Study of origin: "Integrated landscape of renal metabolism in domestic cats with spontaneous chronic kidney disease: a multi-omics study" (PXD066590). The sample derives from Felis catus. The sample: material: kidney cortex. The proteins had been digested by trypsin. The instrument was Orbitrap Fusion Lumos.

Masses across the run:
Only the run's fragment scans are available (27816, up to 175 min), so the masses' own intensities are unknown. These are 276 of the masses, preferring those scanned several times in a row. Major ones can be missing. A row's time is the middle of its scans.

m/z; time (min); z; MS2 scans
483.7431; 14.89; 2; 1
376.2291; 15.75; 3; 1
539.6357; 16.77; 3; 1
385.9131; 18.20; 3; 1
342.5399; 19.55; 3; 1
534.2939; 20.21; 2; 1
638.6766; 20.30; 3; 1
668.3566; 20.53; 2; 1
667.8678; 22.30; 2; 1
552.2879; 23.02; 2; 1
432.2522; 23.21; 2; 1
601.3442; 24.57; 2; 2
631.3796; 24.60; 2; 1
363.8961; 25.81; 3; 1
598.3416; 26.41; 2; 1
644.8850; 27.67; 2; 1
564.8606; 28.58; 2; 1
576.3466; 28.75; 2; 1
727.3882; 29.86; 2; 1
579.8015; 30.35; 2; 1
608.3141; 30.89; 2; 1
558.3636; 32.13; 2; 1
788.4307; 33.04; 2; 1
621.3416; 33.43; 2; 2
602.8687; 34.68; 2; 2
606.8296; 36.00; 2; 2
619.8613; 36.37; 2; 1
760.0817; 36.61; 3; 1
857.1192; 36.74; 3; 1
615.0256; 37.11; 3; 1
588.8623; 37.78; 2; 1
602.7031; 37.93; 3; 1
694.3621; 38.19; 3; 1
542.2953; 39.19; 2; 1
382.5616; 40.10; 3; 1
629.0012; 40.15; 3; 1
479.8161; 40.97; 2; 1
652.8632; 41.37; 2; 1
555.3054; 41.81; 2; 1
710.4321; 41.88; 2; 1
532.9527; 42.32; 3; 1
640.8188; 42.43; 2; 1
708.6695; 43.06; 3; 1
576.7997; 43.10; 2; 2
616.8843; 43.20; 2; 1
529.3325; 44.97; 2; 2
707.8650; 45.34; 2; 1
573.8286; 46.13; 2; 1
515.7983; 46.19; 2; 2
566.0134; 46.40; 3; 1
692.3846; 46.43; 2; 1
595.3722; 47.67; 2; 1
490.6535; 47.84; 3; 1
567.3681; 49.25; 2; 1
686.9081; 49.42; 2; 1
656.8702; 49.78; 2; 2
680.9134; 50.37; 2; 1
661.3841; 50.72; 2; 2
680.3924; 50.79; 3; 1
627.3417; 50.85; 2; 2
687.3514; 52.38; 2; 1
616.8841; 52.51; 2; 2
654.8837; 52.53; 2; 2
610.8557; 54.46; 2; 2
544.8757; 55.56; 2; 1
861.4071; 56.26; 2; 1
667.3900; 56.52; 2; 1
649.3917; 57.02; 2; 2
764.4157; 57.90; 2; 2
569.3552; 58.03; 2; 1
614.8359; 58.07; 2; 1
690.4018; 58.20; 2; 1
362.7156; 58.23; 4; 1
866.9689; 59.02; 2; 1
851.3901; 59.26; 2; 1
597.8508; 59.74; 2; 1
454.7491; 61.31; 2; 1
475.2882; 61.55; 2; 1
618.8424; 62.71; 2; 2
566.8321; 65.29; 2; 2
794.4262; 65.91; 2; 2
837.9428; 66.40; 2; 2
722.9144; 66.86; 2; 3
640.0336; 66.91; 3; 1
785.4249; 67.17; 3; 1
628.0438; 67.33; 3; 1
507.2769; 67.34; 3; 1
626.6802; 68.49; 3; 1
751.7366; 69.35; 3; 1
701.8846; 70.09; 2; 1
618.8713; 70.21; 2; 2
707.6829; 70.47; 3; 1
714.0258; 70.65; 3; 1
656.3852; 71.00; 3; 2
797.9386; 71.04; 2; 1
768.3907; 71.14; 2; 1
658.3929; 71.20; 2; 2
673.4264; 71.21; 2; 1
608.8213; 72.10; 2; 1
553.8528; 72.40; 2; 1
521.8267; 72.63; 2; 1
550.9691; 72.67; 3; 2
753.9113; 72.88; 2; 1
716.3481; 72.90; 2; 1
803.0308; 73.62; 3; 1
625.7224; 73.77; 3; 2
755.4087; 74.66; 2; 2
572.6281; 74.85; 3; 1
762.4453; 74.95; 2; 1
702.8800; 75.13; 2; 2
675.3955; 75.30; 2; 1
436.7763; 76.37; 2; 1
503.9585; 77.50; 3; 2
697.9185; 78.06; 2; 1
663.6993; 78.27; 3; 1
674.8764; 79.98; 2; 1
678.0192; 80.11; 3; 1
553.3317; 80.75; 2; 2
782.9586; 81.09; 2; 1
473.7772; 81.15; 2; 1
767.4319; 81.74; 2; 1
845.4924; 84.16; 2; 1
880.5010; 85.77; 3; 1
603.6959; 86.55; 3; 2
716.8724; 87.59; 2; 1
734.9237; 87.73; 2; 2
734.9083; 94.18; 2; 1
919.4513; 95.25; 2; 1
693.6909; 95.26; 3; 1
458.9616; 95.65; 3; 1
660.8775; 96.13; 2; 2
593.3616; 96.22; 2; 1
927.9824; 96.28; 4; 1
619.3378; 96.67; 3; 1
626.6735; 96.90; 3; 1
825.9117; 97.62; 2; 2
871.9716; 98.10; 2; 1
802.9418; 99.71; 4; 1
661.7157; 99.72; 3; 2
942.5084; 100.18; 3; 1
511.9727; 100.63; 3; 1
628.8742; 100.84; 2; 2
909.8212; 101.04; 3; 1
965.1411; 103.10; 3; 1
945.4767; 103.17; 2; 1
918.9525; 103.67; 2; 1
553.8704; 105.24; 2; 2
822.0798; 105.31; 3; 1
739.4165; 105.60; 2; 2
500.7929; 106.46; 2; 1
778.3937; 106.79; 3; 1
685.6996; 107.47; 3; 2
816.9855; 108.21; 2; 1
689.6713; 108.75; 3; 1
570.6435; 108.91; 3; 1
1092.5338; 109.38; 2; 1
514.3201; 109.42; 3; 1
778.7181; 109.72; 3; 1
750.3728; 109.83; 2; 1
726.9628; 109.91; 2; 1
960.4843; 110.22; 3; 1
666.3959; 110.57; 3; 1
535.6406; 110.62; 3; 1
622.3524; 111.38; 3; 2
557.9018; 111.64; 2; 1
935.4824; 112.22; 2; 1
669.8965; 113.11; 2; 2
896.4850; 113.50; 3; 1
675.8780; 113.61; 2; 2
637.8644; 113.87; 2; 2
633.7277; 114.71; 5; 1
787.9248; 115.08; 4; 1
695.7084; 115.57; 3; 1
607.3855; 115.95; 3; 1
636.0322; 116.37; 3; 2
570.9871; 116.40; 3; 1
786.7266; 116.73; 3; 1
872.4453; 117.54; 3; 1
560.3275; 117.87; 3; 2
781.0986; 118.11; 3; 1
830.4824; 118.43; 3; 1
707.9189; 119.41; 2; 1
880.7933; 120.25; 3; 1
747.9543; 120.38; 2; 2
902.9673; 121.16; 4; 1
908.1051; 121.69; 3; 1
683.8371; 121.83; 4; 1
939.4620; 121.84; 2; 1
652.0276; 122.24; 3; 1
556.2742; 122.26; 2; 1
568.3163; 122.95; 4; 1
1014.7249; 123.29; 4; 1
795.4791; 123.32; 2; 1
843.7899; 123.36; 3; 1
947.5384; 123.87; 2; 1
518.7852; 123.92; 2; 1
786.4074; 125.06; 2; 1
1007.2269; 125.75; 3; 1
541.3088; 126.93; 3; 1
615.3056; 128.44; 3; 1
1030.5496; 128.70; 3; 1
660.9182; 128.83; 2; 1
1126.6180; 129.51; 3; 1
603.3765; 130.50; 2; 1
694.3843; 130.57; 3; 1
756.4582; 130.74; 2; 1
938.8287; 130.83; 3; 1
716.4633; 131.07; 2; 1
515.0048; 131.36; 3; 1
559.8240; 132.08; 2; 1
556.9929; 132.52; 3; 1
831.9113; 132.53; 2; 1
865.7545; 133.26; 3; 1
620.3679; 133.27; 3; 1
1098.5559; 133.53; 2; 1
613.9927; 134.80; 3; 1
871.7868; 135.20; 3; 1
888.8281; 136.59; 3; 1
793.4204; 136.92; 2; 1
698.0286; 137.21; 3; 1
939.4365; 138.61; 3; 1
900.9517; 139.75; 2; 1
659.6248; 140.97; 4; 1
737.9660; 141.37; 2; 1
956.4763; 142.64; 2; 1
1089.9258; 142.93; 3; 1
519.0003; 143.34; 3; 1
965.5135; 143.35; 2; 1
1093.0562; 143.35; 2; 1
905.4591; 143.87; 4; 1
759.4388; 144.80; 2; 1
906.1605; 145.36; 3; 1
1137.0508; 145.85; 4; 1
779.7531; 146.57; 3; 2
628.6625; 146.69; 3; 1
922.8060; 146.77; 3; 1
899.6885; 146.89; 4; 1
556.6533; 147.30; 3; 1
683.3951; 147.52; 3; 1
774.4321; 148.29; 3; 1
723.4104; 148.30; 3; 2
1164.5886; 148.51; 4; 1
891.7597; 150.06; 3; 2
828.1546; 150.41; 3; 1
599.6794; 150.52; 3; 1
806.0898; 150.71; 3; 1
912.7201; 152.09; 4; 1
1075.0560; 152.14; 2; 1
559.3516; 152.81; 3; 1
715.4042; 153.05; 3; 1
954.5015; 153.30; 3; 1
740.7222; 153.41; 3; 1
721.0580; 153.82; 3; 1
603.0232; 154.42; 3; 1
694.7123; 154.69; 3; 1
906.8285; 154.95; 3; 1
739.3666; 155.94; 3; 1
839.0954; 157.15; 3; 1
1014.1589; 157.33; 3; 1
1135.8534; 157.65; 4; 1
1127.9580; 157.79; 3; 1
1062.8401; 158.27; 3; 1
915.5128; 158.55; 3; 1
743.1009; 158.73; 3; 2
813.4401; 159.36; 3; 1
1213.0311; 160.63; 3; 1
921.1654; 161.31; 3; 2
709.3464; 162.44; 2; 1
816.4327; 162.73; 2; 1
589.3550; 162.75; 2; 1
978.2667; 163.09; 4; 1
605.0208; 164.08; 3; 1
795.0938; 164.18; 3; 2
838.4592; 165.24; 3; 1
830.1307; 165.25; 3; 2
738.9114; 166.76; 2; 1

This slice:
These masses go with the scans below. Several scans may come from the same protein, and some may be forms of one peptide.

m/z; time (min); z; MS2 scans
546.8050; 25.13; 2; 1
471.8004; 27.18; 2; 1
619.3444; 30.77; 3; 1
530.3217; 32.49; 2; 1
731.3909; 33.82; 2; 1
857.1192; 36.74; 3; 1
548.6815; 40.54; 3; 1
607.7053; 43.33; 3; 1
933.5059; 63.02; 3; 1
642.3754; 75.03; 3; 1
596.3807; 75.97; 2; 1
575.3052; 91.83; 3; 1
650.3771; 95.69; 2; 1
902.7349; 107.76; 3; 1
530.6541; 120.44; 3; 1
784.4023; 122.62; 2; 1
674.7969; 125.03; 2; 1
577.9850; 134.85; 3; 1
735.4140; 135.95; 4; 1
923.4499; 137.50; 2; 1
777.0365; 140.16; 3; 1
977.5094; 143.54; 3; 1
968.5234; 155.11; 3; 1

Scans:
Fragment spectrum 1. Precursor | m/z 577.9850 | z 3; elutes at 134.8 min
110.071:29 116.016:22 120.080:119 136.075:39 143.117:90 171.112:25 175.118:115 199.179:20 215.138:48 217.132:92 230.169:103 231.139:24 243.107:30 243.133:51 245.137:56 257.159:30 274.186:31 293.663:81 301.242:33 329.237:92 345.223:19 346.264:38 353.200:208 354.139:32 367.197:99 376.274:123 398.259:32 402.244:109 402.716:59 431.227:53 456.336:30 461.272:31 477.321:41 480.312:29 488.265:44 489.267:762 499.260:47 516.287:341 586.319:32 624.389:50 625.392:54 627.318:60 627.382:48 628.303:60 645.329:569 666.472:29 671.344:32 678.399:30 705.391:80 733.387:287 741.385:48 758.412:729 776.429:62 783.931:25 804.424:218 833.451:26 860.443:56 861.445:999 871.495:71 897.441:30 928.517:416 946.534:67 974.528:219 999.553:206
Best match: (tmt)-VC(cam)PFAGILENGAVR
How sure: 99%
Other contenders: n/a
Protein: Beta-2-glycoprotein 1 (APOH, A0ABI7X0V5)
Fragment annotation:
120.080  immonium F
143.117  internal GI-CO
171.112  internal GI
175.118  y1
215.138  internal LE-CO
230.169  cleaved tag
243.107  internal NGA
243.133  internal LE
257.159  y2-NH3
274.186  y2
301.242  a1
329.237  b1
345.223  y3
402.244  y4
461.272  a2
489.267  b2
499.260  y5-NH3
516.287  y5
586.319  b3
627.318  y6-H2O
628.303  y6-NH3
645.329  y6
705.391  a4
733.387  b4
741.385  y7-NH3
758.412  y7
776.429  a5
804.424  b5
833.451  a6
861.445  b6
871.495  y8
928.517  y9
946.534  a7
974.528  b7
999.553  y10

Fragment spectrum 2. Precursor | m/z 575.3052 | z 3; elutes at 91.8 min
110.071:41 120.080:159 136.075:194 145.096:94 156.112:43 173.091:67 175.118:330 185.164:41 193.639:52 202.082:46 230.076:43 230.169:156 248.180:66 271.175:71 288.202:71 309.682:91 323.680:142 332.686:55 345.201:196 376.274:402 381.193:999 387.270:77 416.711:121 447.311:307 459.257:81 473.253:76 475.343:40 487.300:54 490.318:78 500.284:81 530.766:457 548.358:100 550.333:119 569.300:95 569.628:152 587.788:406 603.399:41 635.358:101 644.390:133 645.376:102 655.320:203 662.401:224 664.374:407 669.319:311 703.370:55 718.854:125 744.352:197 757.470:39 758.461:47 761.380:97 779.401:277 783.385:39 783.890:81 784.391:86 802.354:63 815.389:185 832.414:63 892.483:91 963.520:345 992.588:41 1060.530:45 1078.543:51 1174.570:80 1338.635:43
Best match: (tmt)-RMEDALDNYVIR
How sure: 99%
Other contenders: n/a
Protein: Propionyl-CoA carboxylase alpha chain, mitochondrial (PCCA, A0ABI7WMA6)
Fragment annotation:
136.075  immonium Y
175.118  y1
193.639  b1^2+
202.082  internal DN-CO
230.076  internal DN
230.169  cleaved tag
271.175  y2-NH3
288.202  y2
323.680  b3^2+
381.193  b4^2+
387.270  y3
416.711  b5^2+
473.253  b6^2+
500.284  b2-NH3
530.766  b7^2+
550.333  y4
569.300  precursor-H2O^3+
569.628  precursor-NH3^3+
587.788  b8^2+
664.374  y5
669.319  b9^2+
718.854  b10^2+
744.352  b4-NH3
761.380  b4
779.401  y6
815.389  b5-NH3
832.414  b5
892.483  y7
963.520  y8
1060.530  b7
1078.543  y9
1174.570  b8
1338.635  y11

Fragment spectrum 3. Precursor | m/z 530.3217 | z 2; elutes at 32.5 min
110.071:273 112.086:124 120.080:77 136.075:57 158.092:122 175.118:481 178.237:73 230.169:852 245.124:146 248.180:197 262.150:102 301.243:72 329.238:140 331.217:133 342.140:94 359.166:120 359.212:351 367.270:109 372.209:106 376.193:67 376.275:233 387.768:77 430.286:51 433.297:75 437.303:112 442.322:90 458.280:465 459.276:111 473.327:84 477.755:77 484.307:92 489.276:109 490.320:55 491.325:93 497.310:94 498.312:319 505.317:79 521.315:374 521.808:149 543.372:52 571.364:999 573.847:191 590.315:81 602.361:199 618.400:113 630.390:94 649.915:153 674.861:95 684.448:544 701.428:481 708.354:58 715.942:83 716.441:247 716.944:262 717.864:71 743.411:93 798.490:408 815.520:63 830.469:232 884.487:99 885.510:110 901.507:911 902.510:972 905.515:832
Best match: (tmt)-EVIINSR
How sure: 99%
Other contenders: n/a
Protein: Propionyl-CoA carboxylase alpha chain, mitochondrial (PCCA, A0ABI7WMA6)
Fragment annotation:
112.086  immonium R-NH3
158.092  y1-NH3
175.118  y1
230.169  cleaved tag
245.124  y2-NH3
262.150  y2
331.217  a1
359.166  y3-NH3
359.212  b1
376.193  y3
430.286  a2
458.280  b2
489.276  y4
521.315  precursor-H2O^2+
521.808  precursor-NH3^2+
543.372  a3
571.364  b3
602.361  y5
684.448  b4
701.428  y6
798.490  b5

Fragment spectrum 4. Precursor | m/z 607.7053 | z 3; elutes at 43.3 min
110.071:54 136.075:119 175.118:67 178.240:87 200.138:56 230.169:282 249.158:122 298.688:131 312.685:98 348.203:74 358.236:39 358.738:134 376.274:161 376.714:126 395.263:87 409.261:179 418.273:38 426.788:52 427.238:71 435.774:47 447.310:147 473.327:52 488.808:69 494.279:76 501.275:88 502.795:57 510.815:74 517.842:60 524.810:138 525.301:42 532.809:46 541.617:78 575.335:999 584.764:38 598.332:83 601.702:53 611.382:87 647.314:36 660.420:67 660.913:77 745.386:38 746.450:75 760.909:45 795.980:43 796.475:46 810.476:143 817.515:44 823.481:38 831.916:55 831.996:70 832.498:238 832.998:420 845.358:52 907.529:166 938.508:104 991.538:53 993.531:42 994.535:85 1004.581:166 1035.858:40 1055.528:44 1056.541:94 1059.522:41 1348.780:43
Best match: (tmt)-K(tmt)ETPPPLVPSAAR
How sure: 99%
Other contenders: n/a
Protein: Methylosome protein WDR77 (WDR77, A0ABI7YZT5)
Fragment annotation:
175.118  y1
230.169  cleaved tag
358.738  b2^2+
409.261  b3^2+
494.279  y10-NH3^2+
501.275  y5
502.795  y10^2+
601.702  precursor-H2O^3+
611.382  b7^2+
660.913  b8^2+
810.476  y8
817.515  b3
907.529  y9
1004.581  y10

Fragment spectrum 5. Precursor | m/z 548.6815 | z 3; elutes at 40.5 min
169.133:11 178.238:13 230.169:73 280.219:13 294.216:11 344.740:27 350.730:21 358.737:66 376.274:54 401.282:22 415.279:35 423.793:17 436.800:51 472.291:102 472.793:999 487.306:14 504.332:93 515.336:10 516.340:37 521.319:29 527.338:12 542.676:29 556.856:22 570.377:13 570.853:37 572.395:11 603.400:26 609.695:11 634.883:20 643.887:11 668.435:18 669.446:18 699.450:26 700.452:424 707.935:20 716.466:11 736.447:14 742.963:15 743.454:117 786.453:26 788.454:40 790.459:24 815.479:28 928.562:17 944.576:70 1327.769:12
Best match: (tmt)-K(tmt)DLEPVGAK(tmt)
How sure: 75%
Other contenders: n/a
Fragment annotation:
230.169  cleaved tag
294.216  b1^2+
350.730  y5^2+
376.274  y1
472.793  b4^2+
487.306  y3-NH3
504.332  y3
521.319  b5^2+
542.676  precursor-H2O^3+
570.853  b6^2+
603.400  y4
634.883  b8^2+
700.452  y5
944.576  b4

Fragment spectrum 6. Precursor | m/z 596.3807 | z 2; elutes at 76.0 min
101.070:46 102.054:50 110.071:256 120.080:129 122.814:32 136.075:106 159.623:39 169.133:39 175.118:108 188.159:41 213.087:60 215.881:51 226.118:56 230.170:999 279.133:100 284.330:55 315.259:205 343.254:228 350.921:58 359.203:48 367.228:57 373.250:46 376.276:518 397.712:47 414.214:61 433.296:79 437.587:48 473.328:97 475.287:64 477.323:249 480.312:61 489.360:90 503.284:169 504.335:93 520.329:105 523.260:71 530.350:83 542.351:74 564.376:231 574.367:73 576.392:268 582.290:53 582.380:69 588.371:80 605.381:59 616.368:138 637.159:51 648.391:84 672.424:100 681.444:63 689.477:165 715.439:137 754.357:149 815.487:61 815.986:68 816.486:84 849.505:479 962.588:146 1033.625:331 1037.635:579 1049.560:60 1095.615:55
Best match: not identified

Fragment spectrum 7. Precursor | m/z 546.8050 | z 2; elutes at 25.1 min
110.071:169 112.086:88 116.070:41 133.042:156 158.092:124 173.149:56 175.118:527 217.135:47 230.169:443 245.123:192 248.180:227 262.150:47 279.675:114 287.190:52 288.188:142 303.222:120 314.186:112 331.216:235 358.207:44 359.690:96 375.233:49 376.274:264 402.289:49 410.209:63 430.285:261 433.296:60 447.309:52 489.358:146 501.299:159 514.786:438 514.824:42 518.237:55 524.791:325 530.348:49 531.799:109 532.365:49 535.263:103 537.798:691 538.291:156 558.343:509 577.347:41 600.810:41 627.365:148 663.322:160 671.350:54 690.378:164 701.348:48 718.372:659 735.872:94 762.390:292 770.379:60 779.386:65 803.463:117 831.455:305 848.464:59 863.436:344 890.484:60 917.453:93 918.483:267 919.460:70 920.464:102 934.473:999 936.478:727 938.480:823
Best match: (tmt)-TVQC(cam)LSR
How sure: 99%
Other contenders: n/a
Protein: Propionyl-CoA carboxylase alpha chain, mitochondrial (PCCA, A0ABI7WMA6)
Fragment annotation:
112.086  immonium R-NH3
133.042  immonium C(cam)
158.092  y1-NH3
175.118  y1
230.169  cleaved tag
245.123  y2-NH3
262.150  y2
303.222  a1
331.216  b1
358.207  y3-NH3
375.233  y3
402.289  a2
430.285  b2
518.237  y4-NH3
530.348  a3
535.263  y4
537.798  precursor-H2O^2+
538.291  precursor-NH3^2+
558.343  b3
663.322  y5
690.378  a4
701.348  b4-NH3
718.372  b4
762.390  y6
803.463  a5
831.455  b5
918.483  b6

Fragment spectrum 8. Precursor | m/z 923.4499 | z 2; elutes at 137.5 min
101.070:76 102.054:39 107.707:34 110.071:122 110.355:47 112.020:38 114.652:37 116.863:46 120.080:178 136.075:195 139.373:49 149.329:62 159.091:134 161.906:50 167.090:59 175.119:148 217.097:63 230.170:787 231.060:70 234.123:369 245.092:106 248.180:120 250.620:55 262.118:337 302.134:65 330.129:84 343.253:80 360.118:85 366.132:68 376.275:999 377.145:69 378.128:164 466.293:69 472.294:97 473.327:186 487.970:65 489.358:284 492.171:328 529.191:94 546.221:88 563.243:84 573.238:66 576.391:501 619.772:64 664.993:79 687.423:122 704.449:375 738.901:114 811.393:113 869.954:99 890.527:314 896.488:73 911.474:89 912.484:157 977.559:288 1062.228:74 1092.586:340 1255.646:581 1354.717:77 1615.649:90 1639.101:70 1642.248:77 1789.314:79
Best match: NFDDVYDSWQSIK(tmt)
How sure: 99%
Other contenders: n/a
Protein: Alpha-galactosidase (GLA, A0ABI7Y955)
Fragment annotation:
101.070  immonium Q
120.080  immonium F
136.075  immonium Y
159.091  immonium W
230.170  cleaved tag
231.060  internal DD
234.123  a2
245.092  b2-NH3
262.118  b2
330.129  internal DDV
360.118  b3-NH3
376.275  y1
377.145  b3
378.128  internal FDD
489.358  y2
492.171  b4
576.391  y3
687.423  y4-NH3
704.449  y4
890.527  y5
977.559  y6
1092.586  y7
1255.646  y8
1354.717  y9

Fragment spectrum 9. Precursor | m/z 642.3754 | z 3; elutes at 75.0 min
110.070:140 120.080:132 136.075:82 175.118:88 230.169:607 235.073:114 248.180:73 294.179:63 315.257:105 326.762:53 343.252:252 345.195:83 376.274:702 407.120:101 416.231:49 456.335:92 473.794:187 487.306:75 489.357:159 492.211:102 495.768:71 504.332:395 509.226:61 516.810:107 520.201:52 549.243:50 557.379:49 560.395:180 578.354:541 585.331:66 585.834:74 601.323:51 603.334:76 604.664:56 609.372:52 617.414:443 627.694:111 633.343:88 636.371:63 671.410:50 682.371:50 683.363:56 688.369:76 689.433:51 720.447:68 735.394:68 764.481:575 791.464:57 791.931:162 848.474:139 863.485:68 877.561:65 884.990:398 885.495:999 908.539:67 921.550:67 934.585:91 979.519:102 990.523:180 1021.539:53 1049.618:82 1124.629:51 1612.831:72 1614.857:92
Best match: (tmt)-LITYGSDRTEALK(tmt)
How sure: 99%
Other contenders: n/a
Protein: Propionyl-CoA carboxylase alpha chain, mitochondrial (PCCA, A0ABI7WMA6)
Fragment annotation:
136.075  immonium Y
230.169  cleaved tag
315.257  a1
343.252  b1
376.274  y1
456.335  b2
473.794  y6^2+
489.357  y2
557.379  b3
560.395  y3
603.334  y9^2+
636.371  precursor-H2O^3+
683.363  b10^2+
689.433  y4
720.447  b4
735.394  y11^2+
791.931  y12^2+
979.519  b7

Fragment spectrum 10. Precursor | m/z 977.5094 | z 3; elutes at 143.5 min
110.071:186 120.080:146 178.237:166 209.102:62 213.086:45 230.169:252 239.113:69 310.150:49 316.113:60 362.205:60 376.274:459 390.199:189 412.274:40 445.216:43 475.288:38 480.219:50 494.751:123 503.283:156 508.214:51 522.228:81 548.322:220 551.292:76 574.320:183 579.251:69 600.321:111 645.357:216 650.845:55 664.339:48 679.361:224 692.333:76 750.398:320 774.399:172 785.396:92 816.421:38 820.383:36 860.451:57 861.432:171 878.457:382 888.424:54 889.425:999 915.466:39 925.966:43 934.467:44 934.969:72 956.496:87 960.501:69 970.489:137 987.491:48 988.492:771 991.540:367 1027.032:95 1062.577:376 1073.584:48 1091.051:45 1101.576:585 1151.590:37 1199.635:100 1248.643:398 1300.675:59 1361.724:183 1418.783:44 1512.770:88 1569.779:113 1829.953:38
Best match: (tmt)-C(cam)LAAEDVIFIGPDTHAIQAMGDK(tmt)
How sure: 99%
Other contenders: n/a
Protein: Propionyl-CoA carboxylase alpha chain, mitochondrial (PCCA, A0ABI7WMA6)
Fragment annotation:
110.071  immonium H
120.080  immonium F
209.102  internal HA
213.086  internal PD
230.169  cleaved tag
239.113  internal TH
310.150  internal THA
316.113  internal AED
362.205  a1
376.274  y1
390.199  b1
475.288  a2
503.283  b2
522.228  internal PDTHA
548.322  y3
574.320  b3
600.321  y9^2+
645.357  b4
650.845  y10^2+
679.361  y4
750.398  y5
774.399  b5
785.396  y13^2+
860.451  y6-H2O
861.432  y6-NH3
878.457  y6
889.425  b6
915.466  y15^2+
925.966  b15-H2O^2+
934.969  b15^2+
960.501  a7
970.489  b16^2+
988.492  b7
991.540  y7
1027.032  b17^2+
1062.577  y8
1073.584  a8
1091.051  b18^2+
1101.576  b8
1199.635  y9
1248.643  b9
1300.675  y10
1361.724  b10
1512.770  y12
1569.779  y13

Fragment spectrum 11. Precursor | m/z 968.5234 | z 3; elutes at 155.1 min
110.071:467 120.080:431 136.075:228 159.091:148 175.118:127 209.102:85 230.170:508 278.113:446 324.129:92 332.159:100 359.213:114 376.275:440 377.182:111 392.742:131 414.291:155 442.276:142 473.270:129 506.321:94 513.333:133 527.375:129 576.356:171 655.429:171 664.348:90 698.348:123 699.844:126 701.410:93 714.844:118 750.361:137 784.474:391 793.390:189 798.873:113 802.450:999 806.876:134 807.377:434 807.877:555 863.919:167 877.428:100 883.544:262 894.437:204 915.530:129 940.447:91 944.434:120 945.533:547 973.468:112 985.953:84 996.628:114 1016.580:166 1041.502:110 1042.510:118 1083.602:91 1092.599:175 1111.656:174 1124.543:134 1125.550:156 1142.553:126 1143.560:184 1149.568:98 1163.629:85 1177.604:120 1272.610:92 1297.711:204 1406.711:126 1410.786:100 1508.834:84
Best match: (tmt)-AILQEVLDADLSNEAFPFSTHK(tmt)
How sure: 99%
Other contenders: n/a
Protein: Sarcosine dehydrogenase (SARDH, A0ABI7VTS0)
Fragment annotation:
110.071  immonium H
120.080  immonium F
230.170  cleaved tag
332.159  internal PFS
376.275  y1
414.291  b2
473.270  y6^2+
513.333  y2
527.375  b3
655.429  b4
701.410  y4
784.474  b5
883.544  b6
945.533  y6
996.628  b7
1092.599  y7
1111.656  b8
1163.629  y8
1297.711  b10
1406.711  y10
1410.786  b11

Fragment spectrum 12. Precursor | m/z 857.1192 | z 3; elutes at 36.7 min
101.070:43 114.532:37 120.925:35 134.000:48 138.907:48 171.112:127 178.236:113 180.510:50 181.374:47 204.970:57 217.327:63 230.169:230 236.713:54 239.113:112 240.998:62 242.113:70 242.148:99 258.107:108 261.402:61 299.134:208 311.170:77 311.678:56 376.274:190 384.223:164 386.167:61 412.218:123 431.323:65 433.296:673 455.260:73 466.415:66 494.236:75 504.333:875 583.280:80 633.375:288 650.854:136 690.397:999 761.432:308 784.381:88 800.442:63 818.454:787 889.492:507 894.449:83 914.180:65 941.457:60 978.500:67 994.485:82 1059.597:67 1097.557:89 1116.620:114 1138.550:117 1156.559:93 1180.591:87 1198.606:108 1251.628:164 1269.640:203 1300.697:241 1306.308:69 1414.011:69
Best match: LGASTSAVATHTTAPSGGLAGAGEAGK(tmt)
How sure: 99%
Other contenders: n/a
Protein: Coronin (CORO1B, A0ABI8A6A9)
Fragment annotation:
171.112  b2
230.169  cleaved tag
239.113  internal TH
242.113  internal PSG
242.148  b3
258.107  internal AGE
299.134  internal PSGG
311.170  b4-H2O
376.274  y1
412.218  b5-H2O
433.296  y2
504.333  y3
633.375  y4
650.854  y13^2+
690.397  y5
761.432  y6
784.381  b18^2+
800.442  y7-H2O
818.454  y7
889.492  y8
978.500  b11-H2O
1059.597  y10
1097.557  b12
1116.620  y11
1180.591  b13-H2O
1198.606  b13
1251.628  b14-H2O
1269.640  b14
1300.697  y13

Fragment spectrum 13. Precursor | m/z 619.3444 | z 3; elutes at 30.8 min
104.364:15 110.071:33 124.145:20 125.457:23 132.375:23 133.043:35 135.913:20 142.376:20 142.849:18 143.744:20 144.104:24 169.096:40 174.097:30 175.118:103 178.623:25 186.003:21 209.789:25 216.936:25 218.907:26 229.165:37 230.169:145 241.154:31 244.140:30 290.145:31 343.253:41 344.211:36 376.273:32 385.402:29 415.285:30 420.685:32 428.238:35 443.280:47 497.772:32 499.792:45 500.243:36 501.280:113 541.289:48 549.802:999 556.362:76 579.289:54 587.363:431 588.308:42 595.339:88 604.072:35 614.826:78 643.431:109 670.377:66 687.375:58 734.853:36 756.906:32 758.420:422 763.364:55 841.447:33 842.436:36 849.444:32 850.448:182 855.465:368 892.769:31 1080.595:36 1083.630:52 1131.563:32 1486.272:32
Best match: (tmt)-NVLSDSRPAVAPSSAR
How sure: 99%
Other contenders: n/a
Protein: Coronin (CORO1B, A0ABI8A6A9)
Fragment annotation:
169.096  internal PA
175.118  y1
230.169  cleaved tag
244.140  internal SR
344.211  b1
415.285  a2
428.238  y9^2+
443.280  b2
497.772  y10-NH3^2+
500.243  y5-NH3
501.280  b7^2+
541.289  b8-NH3^2+
549.802  b8^2+
556.362  b3
588.308  y6
670.377  b11^2+
687.375  y7
756.906  y15^2+
758.420  b5
841.447  b15^2+
855.465  y9
1080.595  b8-H2O

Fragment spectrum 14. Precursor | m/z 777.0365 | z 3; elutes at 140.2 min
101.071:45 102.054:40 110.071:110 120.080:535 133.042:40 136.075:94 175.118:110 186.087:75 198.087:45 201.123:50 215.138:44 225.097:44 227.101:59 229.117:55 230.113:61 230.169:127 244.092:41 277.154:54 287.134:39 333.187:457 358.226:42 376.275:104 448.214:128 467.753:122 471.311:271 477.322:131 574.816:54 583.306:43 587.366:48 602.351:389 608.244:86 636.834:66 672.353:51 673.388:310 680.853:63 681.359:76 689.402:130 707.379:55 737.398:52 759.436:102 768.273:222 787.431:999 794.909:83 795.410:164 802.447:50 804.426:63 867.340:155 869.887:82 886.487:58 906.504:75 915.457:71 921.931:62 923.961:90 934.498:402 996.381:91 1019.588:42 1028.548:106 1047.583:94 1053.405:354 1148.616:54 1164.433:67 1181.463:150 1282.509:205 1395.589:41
Best match: (tmt)-GALMANFLTQGEVC(cam)C(cam)N(deam)GTR
How sure: 99%
Other contenders: n/a
Protein: Aldehyde dehydrogenase domain-containing protein (ALDH9A1, A0ABI7W1M2)
Fragment annotation:
101.071  immonium Q
102.054  immonium E
120.080  immonium F
133.042  immonium C(cam)
175.118  y1
186.087  internal AN
201.123  internal EV-CO
215.138  internal LT
229.117  internal EV
230.113  internal TQ
230.169  cleaved tag
287.134  internal TQG
333.187  y3
358.226  b2
448.214  y4
471.311  b3
602.351  b4
608.244  y5
673.388  b5
759.436  a6
768.273  y6
787.431  b6
867.340  y7
906.504  a7
934.498  b7
996.381  y8
1019.588  a8
1047.583  b8
1053.405  y9
1164.433  y10-NH3
1181.463  y10
1282.509  y11
1395.589  y12

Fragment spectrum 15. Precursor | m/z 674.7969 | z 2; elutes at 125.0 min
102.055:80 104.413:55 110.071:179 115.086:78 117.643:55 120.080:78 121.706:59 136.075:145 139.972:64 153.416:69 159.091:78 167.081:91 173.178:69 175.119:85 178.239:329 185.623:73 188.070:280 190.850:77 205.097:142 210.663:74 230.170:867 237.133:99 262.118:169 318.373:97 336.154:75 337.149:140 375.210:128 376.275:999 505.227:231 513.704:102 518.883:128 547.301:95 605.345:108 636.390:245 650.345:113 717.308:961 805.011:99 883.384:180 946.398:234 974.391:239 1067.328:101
Best match: (tmt)-DC(cam)PDPC(cam)IGW
How sure: 99%
Other contenders: n/a
Protein: Acid ceramidase (ASAH1, A0ABI7WUS1)
Fragment annotation:
159.091  immonium W
205.097  y1
230.170  cleaved tag
262.118  y2
505.227  b2
717.308  b4
946.398  a6
974.391  b6

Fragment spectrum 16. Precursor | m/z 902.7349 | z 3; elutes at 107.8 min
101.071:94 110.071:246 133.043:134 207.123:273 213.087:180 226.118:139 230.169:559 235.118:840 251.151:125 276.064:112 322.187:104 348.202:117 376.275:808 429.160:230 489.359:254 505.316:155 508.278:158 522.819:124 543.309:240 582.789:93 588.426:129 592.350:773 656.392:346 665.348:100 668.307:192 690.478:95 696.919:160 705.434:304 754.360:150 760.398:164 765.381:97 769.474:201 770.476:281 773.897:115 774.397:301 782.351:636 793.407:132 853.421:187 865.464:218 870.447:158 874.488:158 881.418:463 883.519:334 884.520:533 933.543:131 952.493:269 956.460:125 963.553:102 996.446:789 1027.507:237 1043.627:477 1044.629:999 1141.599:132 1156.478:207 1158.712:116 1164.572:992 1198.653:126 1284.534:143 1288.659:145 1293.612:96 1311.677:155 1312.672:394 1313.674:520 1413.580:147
Best match: (tmt)-FMC(cam)NVDC(cam)QEEPDSC(cam)ISEK(tmt)
How sure: 99%
Other contenders: n/a
Protein: Alpha-galactosidase (GLA, A0ABI7Y955)
Fragment annotation:
101.071  immonium Q
133.043  immonium C(cam)
230.169  cleaved tag
376.275  y1
429.160  internal EPDS
505.316  y2
508.278  b2
582.789  y8^2+
592.350  y3
668.307  b3
705.434  y4
754.360  a4
782.351  b4
853.421  a5
865.464  y5
881.418  b5
952.493  y6
996.446  b6
1156.478  b7
1164.572  y8
1284.534  b8
1293.612  y9
1413.580  b9

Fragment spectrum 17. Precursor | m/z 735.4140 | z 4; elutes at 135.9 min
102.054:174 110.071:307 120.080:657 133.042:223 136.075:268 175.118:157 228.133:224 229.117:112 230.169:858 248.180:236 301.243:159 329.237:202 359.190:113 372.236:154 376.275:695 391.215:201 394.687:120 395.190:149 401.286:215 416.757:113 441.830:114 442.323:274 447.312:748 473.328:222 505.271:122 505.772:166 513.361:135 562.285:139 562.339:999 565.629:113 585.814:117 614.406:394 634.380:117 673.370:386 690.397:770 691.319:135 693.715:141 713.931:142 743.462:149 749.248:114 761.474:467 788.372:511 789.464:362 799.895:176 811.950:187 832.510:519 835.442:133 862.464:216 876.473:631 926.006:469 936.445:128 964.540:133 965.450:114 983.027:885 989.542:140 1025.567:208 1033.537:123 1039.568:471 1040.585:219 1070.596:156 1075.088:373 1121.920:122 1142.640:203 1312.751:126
Best match: (tmt)-VIATFAC(cam)SGEK(tmt)EVNLAVQDAK(tmt) selected as M+1
How sure: 99%
Other contenders: n/a
Protein: Aldehyde dehydrogenase domain-containing protein (ALDH9A1, A0ABI7W1M2)
Fragment annotation:
102.054  immonium E
120.080  immonium F
133.042  immonium C(cam)
228.133  internal NL
229.117  internal EV
230.169  cleaved tag
301.243  a1
329.237  b1
376.275  y1
442.323  b2
447.312  y2
513.361  b3
562.339  y3
614.406  b4
673.370  y4-NH3
690.397  y4
743.462  b5-H2O
761.474  b5
789.464  y5
811.950  b11^2+
832.510  b6
876.473  b12^2+
926.006  b13^2+
964.540  y14-H2O^2+
983.027  b14^2+
1039.568  b15^2+
1070.596  y8-NH3
1075.088  b16^2+

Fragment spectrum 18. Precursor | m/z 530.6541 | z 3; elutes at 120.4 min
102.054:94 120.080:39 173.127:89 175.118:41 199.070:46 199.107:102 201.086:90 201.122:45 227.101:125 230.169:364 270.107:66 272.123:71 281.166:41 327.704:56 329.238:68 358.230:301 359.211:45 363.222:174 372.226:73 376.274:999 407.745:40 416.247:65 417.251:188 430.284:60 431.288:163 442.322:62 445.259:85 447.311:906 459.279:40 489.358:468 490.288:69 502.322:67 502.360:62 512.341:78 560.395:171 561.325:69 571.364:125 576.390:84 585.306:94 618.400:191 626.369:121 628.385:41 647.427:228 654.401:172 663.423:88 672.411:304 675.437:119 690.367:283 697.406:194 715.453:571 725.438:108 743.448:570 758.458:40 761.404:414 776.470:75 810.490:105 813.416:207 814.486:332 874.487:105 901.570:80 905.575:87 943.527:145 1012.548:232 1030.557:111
Best match: (tmt)-VLETAAESLAK(tmt)
How sure: 99%
Other contenders: n/a
Protein: Cystatin fetuin-B-type domain-containing protein (FETUB, A0ABI7ZI23)
Fragment annotation:
102.054  immonium E
173.127  internal SL-CO
201.086  internal AE
201.122  internal SL
230.169  cleaved tag
272.123  internal AAE
329.238  b1
376.274  y1
430.284  y2-NH3
442.322  b2
447.311  y2
560.395  y3
571.364  b3
647.427  y4
654.401  b4-H2O
672.411  b4
725.438  b5-H2O
743.448  b5
758.458  y5-H2O
776.470  y5
814.486  b6
943.527  b7
1012.548  b8-H2O
1030.557  b8
Likely also present: (tmt)-M(ox)IAEALPELK(tmt) [z=3] - y2 489.358, b2 490.288, b3 561.325, y3 618.400, b4 690.367, y4 715.453, b5 761.404, b6 874.487

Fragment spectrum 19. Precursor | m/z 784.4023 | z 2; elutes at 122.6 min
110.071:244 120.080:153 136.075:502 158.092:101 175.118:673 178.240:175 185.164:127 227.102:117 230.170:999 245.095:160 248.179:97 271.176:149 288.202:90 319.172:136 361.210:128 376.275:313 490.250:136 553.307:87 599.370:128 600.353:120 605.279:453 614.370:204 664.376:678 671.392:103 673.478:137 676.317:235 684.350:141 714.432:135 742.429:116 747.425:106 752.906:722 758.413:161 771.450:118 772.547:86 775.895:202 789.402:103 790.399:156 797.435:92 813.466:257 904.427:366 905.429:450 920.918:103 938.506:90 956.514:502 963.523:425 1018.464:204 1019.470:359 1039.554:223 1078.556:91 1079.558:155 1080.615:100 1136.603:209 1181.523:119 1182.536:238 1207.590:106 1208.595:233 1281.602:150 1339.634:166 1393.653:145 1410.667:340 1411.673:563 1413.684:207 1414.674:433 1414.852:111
Compared with scan 2, the neutral mass is about 156.10 Da lighter. Recurring here: that scan's y1, y2, y5, y8 and y9. Shifted by that mass: scan 2's b4 to 605.279 (b3 here), b5 to 676.317 (b4 here), b7 to 904.427 (b6 here), b8 to 1018.464 (b7 here).
Best match: (tmt)-MEDALDNYVIR
How sure: 99%
Other contenders: n/a
Protein: Propionyl-CoA carboxylase alpha chain, mitochondrial (PCCA, A0ABI7WMA6)
Fragment annotation:
136.075  immonium Y
158.092  y1-NH3
175.118  y1
230.170  cleaved tag
271.176  y2-NH3
288.202  y2
361.210  b1
490.250  b2
605.279  b3
664.376  y5
676.317  b4
775.895  precursor-NH3^2+
789.402  b5
904.427  b6
963.523  y8
1018.464  b7
1078.556  y9
1181.523  b8
1207.590  y10

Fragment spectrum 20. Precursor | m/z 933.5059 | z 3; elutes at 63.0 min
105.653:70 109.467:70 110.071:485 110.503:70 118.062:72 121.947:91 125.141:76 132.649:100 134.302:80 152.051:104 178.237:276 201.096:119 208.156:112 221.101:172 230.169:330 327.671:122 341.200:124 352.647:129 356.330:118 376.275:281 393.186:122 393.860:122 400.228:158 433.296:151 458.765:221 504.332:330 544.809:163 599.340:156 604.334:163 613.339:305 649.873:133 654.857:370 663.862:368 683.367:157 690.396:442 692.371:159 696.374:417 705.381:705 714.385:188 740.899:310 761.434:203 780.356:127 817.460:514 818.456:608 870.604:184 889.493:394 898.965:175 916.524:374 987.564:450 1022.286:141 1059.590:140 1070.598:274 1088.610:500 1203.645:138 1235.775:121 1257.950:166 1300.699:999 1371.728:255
Compared with scan 12, the neutral mass is about 229.16 Da heavier. Shared peaks include scan 12's y2, y3, y5, y6, y7, y8, y10 and y13. Shifted by that mass, divided by the ion's charge: scan 12's b18^2+ to 898.965.
Best match: (tmt)-LGASTSAVATHTTAPSGGLAGAGEAGK(tmt)
How sure: 99%
Other contenders: n/a
Protein: Coronin (CORO1B, A0ABI8A6A9)
Fragment annotation:
110.071  immonium H
230.169  cleaved tag
376.275  y1
433.296  y2
504.332  y3
604.334  b11-H2O^2+
613.339  b11^2+
654.857  b12-H2O^2+
663.862  b12^2+
690.396  y5
705.381  b13-H2O^2+
714.385  b13^2+
740.899  b14-H2O^2+
761.434  y6
817.460  b7
818.456  y7
889.493  y8
898.965  b18^2+
916.524  b8
987.564  b9
1059.590  y10
1070.598  b10-H2O
1088.610  b10
1203.645  y12
1300.699  y13
1371.728  y14

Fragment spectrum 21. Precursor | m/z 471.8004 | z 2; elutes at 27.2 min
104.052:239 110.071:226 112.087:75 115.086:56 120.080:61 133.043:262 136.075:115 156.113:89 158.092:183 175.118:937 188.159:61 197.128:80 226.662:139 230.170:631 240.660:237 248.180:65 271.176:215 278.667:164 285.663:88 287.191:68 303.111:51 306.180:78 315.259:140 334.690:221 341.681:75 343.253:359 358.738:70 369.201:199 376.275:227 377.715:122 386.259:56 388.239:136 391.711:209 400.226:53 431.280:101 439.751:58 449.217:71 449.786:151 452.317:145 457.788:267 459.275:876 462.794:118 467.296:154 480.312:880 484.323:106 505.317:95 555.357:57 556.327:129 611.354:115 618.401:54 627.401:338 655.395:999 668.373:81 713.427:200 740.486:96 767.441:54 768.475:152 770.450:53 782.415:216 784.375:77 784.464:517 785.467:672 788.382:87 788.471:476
Best match: (tmt)-GTAPVLR
How sure: 99%
Other contenders: n/a
Protein: Sarcosine dehydrogenase (SARDH, A0ABI7VTS0)
Fragment annotation:
112.087  immonium R-NH3
158.092  y1-NH3
175.118  y1
230.170  cleaved tag
271.176  y2-NH3
287.191  b1
388.239  b2
431.280  a3
459.275  b3
462.794  precursor-H2O^2+
467.296  y4-NH3
484.323  y4
555.357  y5
556.327  b4
627.401  a5
655.395  b5
740.486  a6
768.475  b6

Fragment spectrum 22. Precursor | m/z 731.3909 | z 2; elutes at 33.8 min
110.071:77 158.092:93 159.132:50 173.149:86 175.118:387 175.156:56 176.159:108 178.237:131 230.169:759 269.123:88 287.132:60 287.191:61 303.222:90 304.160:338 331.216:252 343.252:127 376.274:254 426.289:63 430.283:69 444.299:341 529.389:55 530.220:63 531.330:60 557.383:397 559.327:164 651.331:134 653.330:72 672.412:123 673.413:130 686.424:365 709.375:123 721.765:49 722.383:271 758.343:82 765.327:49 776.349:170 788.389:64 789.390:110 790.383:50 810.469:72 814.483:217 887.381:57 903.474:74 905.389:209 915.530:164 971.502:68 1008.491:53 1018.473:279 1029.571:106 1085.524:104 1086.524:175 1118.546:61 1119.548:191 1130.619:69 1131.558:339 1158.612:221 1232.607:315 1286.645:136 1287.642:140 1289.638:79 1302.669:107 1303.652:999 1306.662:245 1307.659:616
Best match: (tmt)-TLIEQTNEER
How sure: 99%
Other contenders: n/a
Protein: Clusterin (CLU, A0ABI7ZKA1)
Fragment annotation:
158.092  y1-NH3
175.118  y1
230.169  cleaved tag
287.132  y2-NH3
303.222  a1
304.160  y2
331.216  b1
426.289  b2-H2O
444.299  b2
529.389  a3
530.220  y4-NH3
557.383  b3
686.424  b4
722.383  precursor-H2O^2+
758.343  y6-H2O
776.349  y6
814.483  b5
887.381  y7-H2O
905.389  y7
915.530  b6
1018.473  y8
1029.571  b7
1130.619  a8
1131.558  y9
1158.612  b8

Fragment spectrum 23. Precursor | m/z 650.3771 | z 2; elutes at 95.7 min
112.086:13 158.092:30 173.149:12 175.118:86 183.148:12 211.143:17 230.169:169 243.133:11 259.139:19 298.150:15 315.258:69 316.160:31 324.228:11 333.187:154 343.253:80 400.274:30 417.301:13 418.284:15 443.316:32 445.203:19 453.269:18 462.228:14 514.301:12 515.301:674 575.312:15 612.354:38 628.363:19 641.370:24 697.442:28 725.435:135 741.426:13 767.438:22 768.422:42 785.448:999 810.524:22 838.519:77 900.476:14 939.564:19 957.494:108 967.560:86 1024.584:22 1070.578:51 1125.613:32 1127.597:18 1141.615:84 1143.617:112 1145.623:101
Best match: (tmt)-IGDPLLEGTR
How sure: 99%
Other contenders: n/a
Protein: Aldehyde dehydrogenase domain-containing protein (ALDH9A1, A0ABI7W1M2)
Fragment annotation:
112.086  immonium R-NH3
158.092  y1-NH3
175.118  y1
183.148  internal PL-CO
211.143  internal PL
230.169  cleaved tag
243.133  internal LE
259.139  y2-NH3
315.258  a1
316.160  y3-NH3
324.228  internal PLL
333.187  y3
343.253  b1
400.274  b2
445.203  y4-NH3
453.269  internal PLLE
462.228  y4
515.301  b3
575.312  y5
612.354  b4
641.370  precursor-H2O^2+
697.442  a5
725.435  b5
767.438  y7-H2O
768.422  y7-NH3
785.448  y7
810.524  a6
838.519  b6
900.476  y8
939.564  a7
957.494  y9
967.560  b7
1024.584  b8

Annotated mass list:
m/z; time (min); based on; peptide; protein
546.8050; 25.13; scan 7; (tmt)-TVQC(cam)LSR; PCCA
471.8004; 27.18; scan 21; (tmt)-GTAPVLR; SARDH
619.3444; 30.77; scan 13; (tmt)-NVLSDSRPAVAPSSAR; CORO1B
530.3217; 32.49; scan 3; (tmt)-EVIINSR; PCCA
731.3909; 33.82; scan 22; (tmt)-TLIEQTNEER; CLU
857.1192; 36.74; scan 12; LGASTSAVATHTTAPSGGLAGAGEAGK(tmt); CORO1B
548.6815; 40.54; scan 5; (tmt)-K(tmt)DLEPVGAK(tmt) (uncertain); -
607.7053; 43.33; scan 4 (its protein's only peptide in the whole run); (tmt)-K(tmt)ETPPPLVPSAAR; WDR77 (rests on one peptide)
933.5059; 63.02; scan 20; (tmt)-LGASTSAVATHTTAPSGGLAGAGEAGK(tmt); CORO1B
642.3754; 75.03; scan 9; (tmt)-LITYGSDRTEALK(tmt); PCCA
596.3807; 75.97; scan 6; not assigned; -
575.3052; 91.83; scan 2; (tmt)-RMEDALDNYVIR; PCCA
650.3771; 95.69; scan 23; (tmt)-IGDPLLEGTR; ALDH9A1
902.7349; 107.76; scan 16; (tmt)-FMC(cam)NVDC(cam)QEEPDSC(cam)ISEK(tmt); GLA
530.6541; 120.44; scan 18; (tmt)-VLETAAESLAK(tmt); FETUB
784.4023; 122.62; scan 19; (tmt)-MEDALDNYVIR; PCCA
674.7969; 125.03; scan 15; (tmt)-DC(cam)PDPC(cam)IGW; ASAH1
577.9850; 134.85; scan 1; (tmt)-VC(cam)PFAGILENGAVR; APOH
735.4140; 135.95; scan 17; (tmt)-VIATFAC(cam)SGEK(tmt)EVNLAVQDAK(tmt) selected as M+1; ALDH9A1
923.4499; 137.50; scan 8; NFDDVYDSWQSIK(tmt); GLA
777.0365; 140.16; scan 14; (tmt)-GALMANFLTQGEVC(cam)C(cam)N(deam)GTR; ALDH9A1
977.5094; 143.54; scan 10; (tmt)-C(cam)LAAEDVIFIGPDTHAIQAMGDK(tmt); PCCA
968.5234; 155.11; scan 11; (tmt)-AILQEVLDADLSNEAFPFSTHK(tmt); SARDH

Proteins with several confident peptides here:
- Scans 2, 3, 7, 9, 10 and 19: 6 peptides of Propionyl-CoA carboxylase alpha chain, mitochondrial (PCCA, A0ABI7WMA6). These scans cover residues 159-181, 456-480, 491-497 and 619-625 of its 734 residues.
- Scans 8 and 16: 2 peptides of Alpha-galactosidase (GLA, A0ABI7Y955). These scans cover residues 55-72 and 233-245 of its 425 residues.
- Scans 11 and 21: 2 peptides of Sarcosine dehydrogenase (SARDH, A0ABI7VTS0). These scans cover residues 585-591 and 762-783 of its 988 residues.
- Scans 12, 13 and 20: 2 peptides of Coronin (CORO1B, A0ABI8A6A9). These scans cover residues 557-599 of its 636 residues.
- Scans 14, 17 and 23: 3 peptides of Aldehyde dehydrogenase domain-containing protein (ALDH9A1, A0ABI7W1M2). These scans cover residues 63-83, 299-317 and 341-350 of its 518 residues.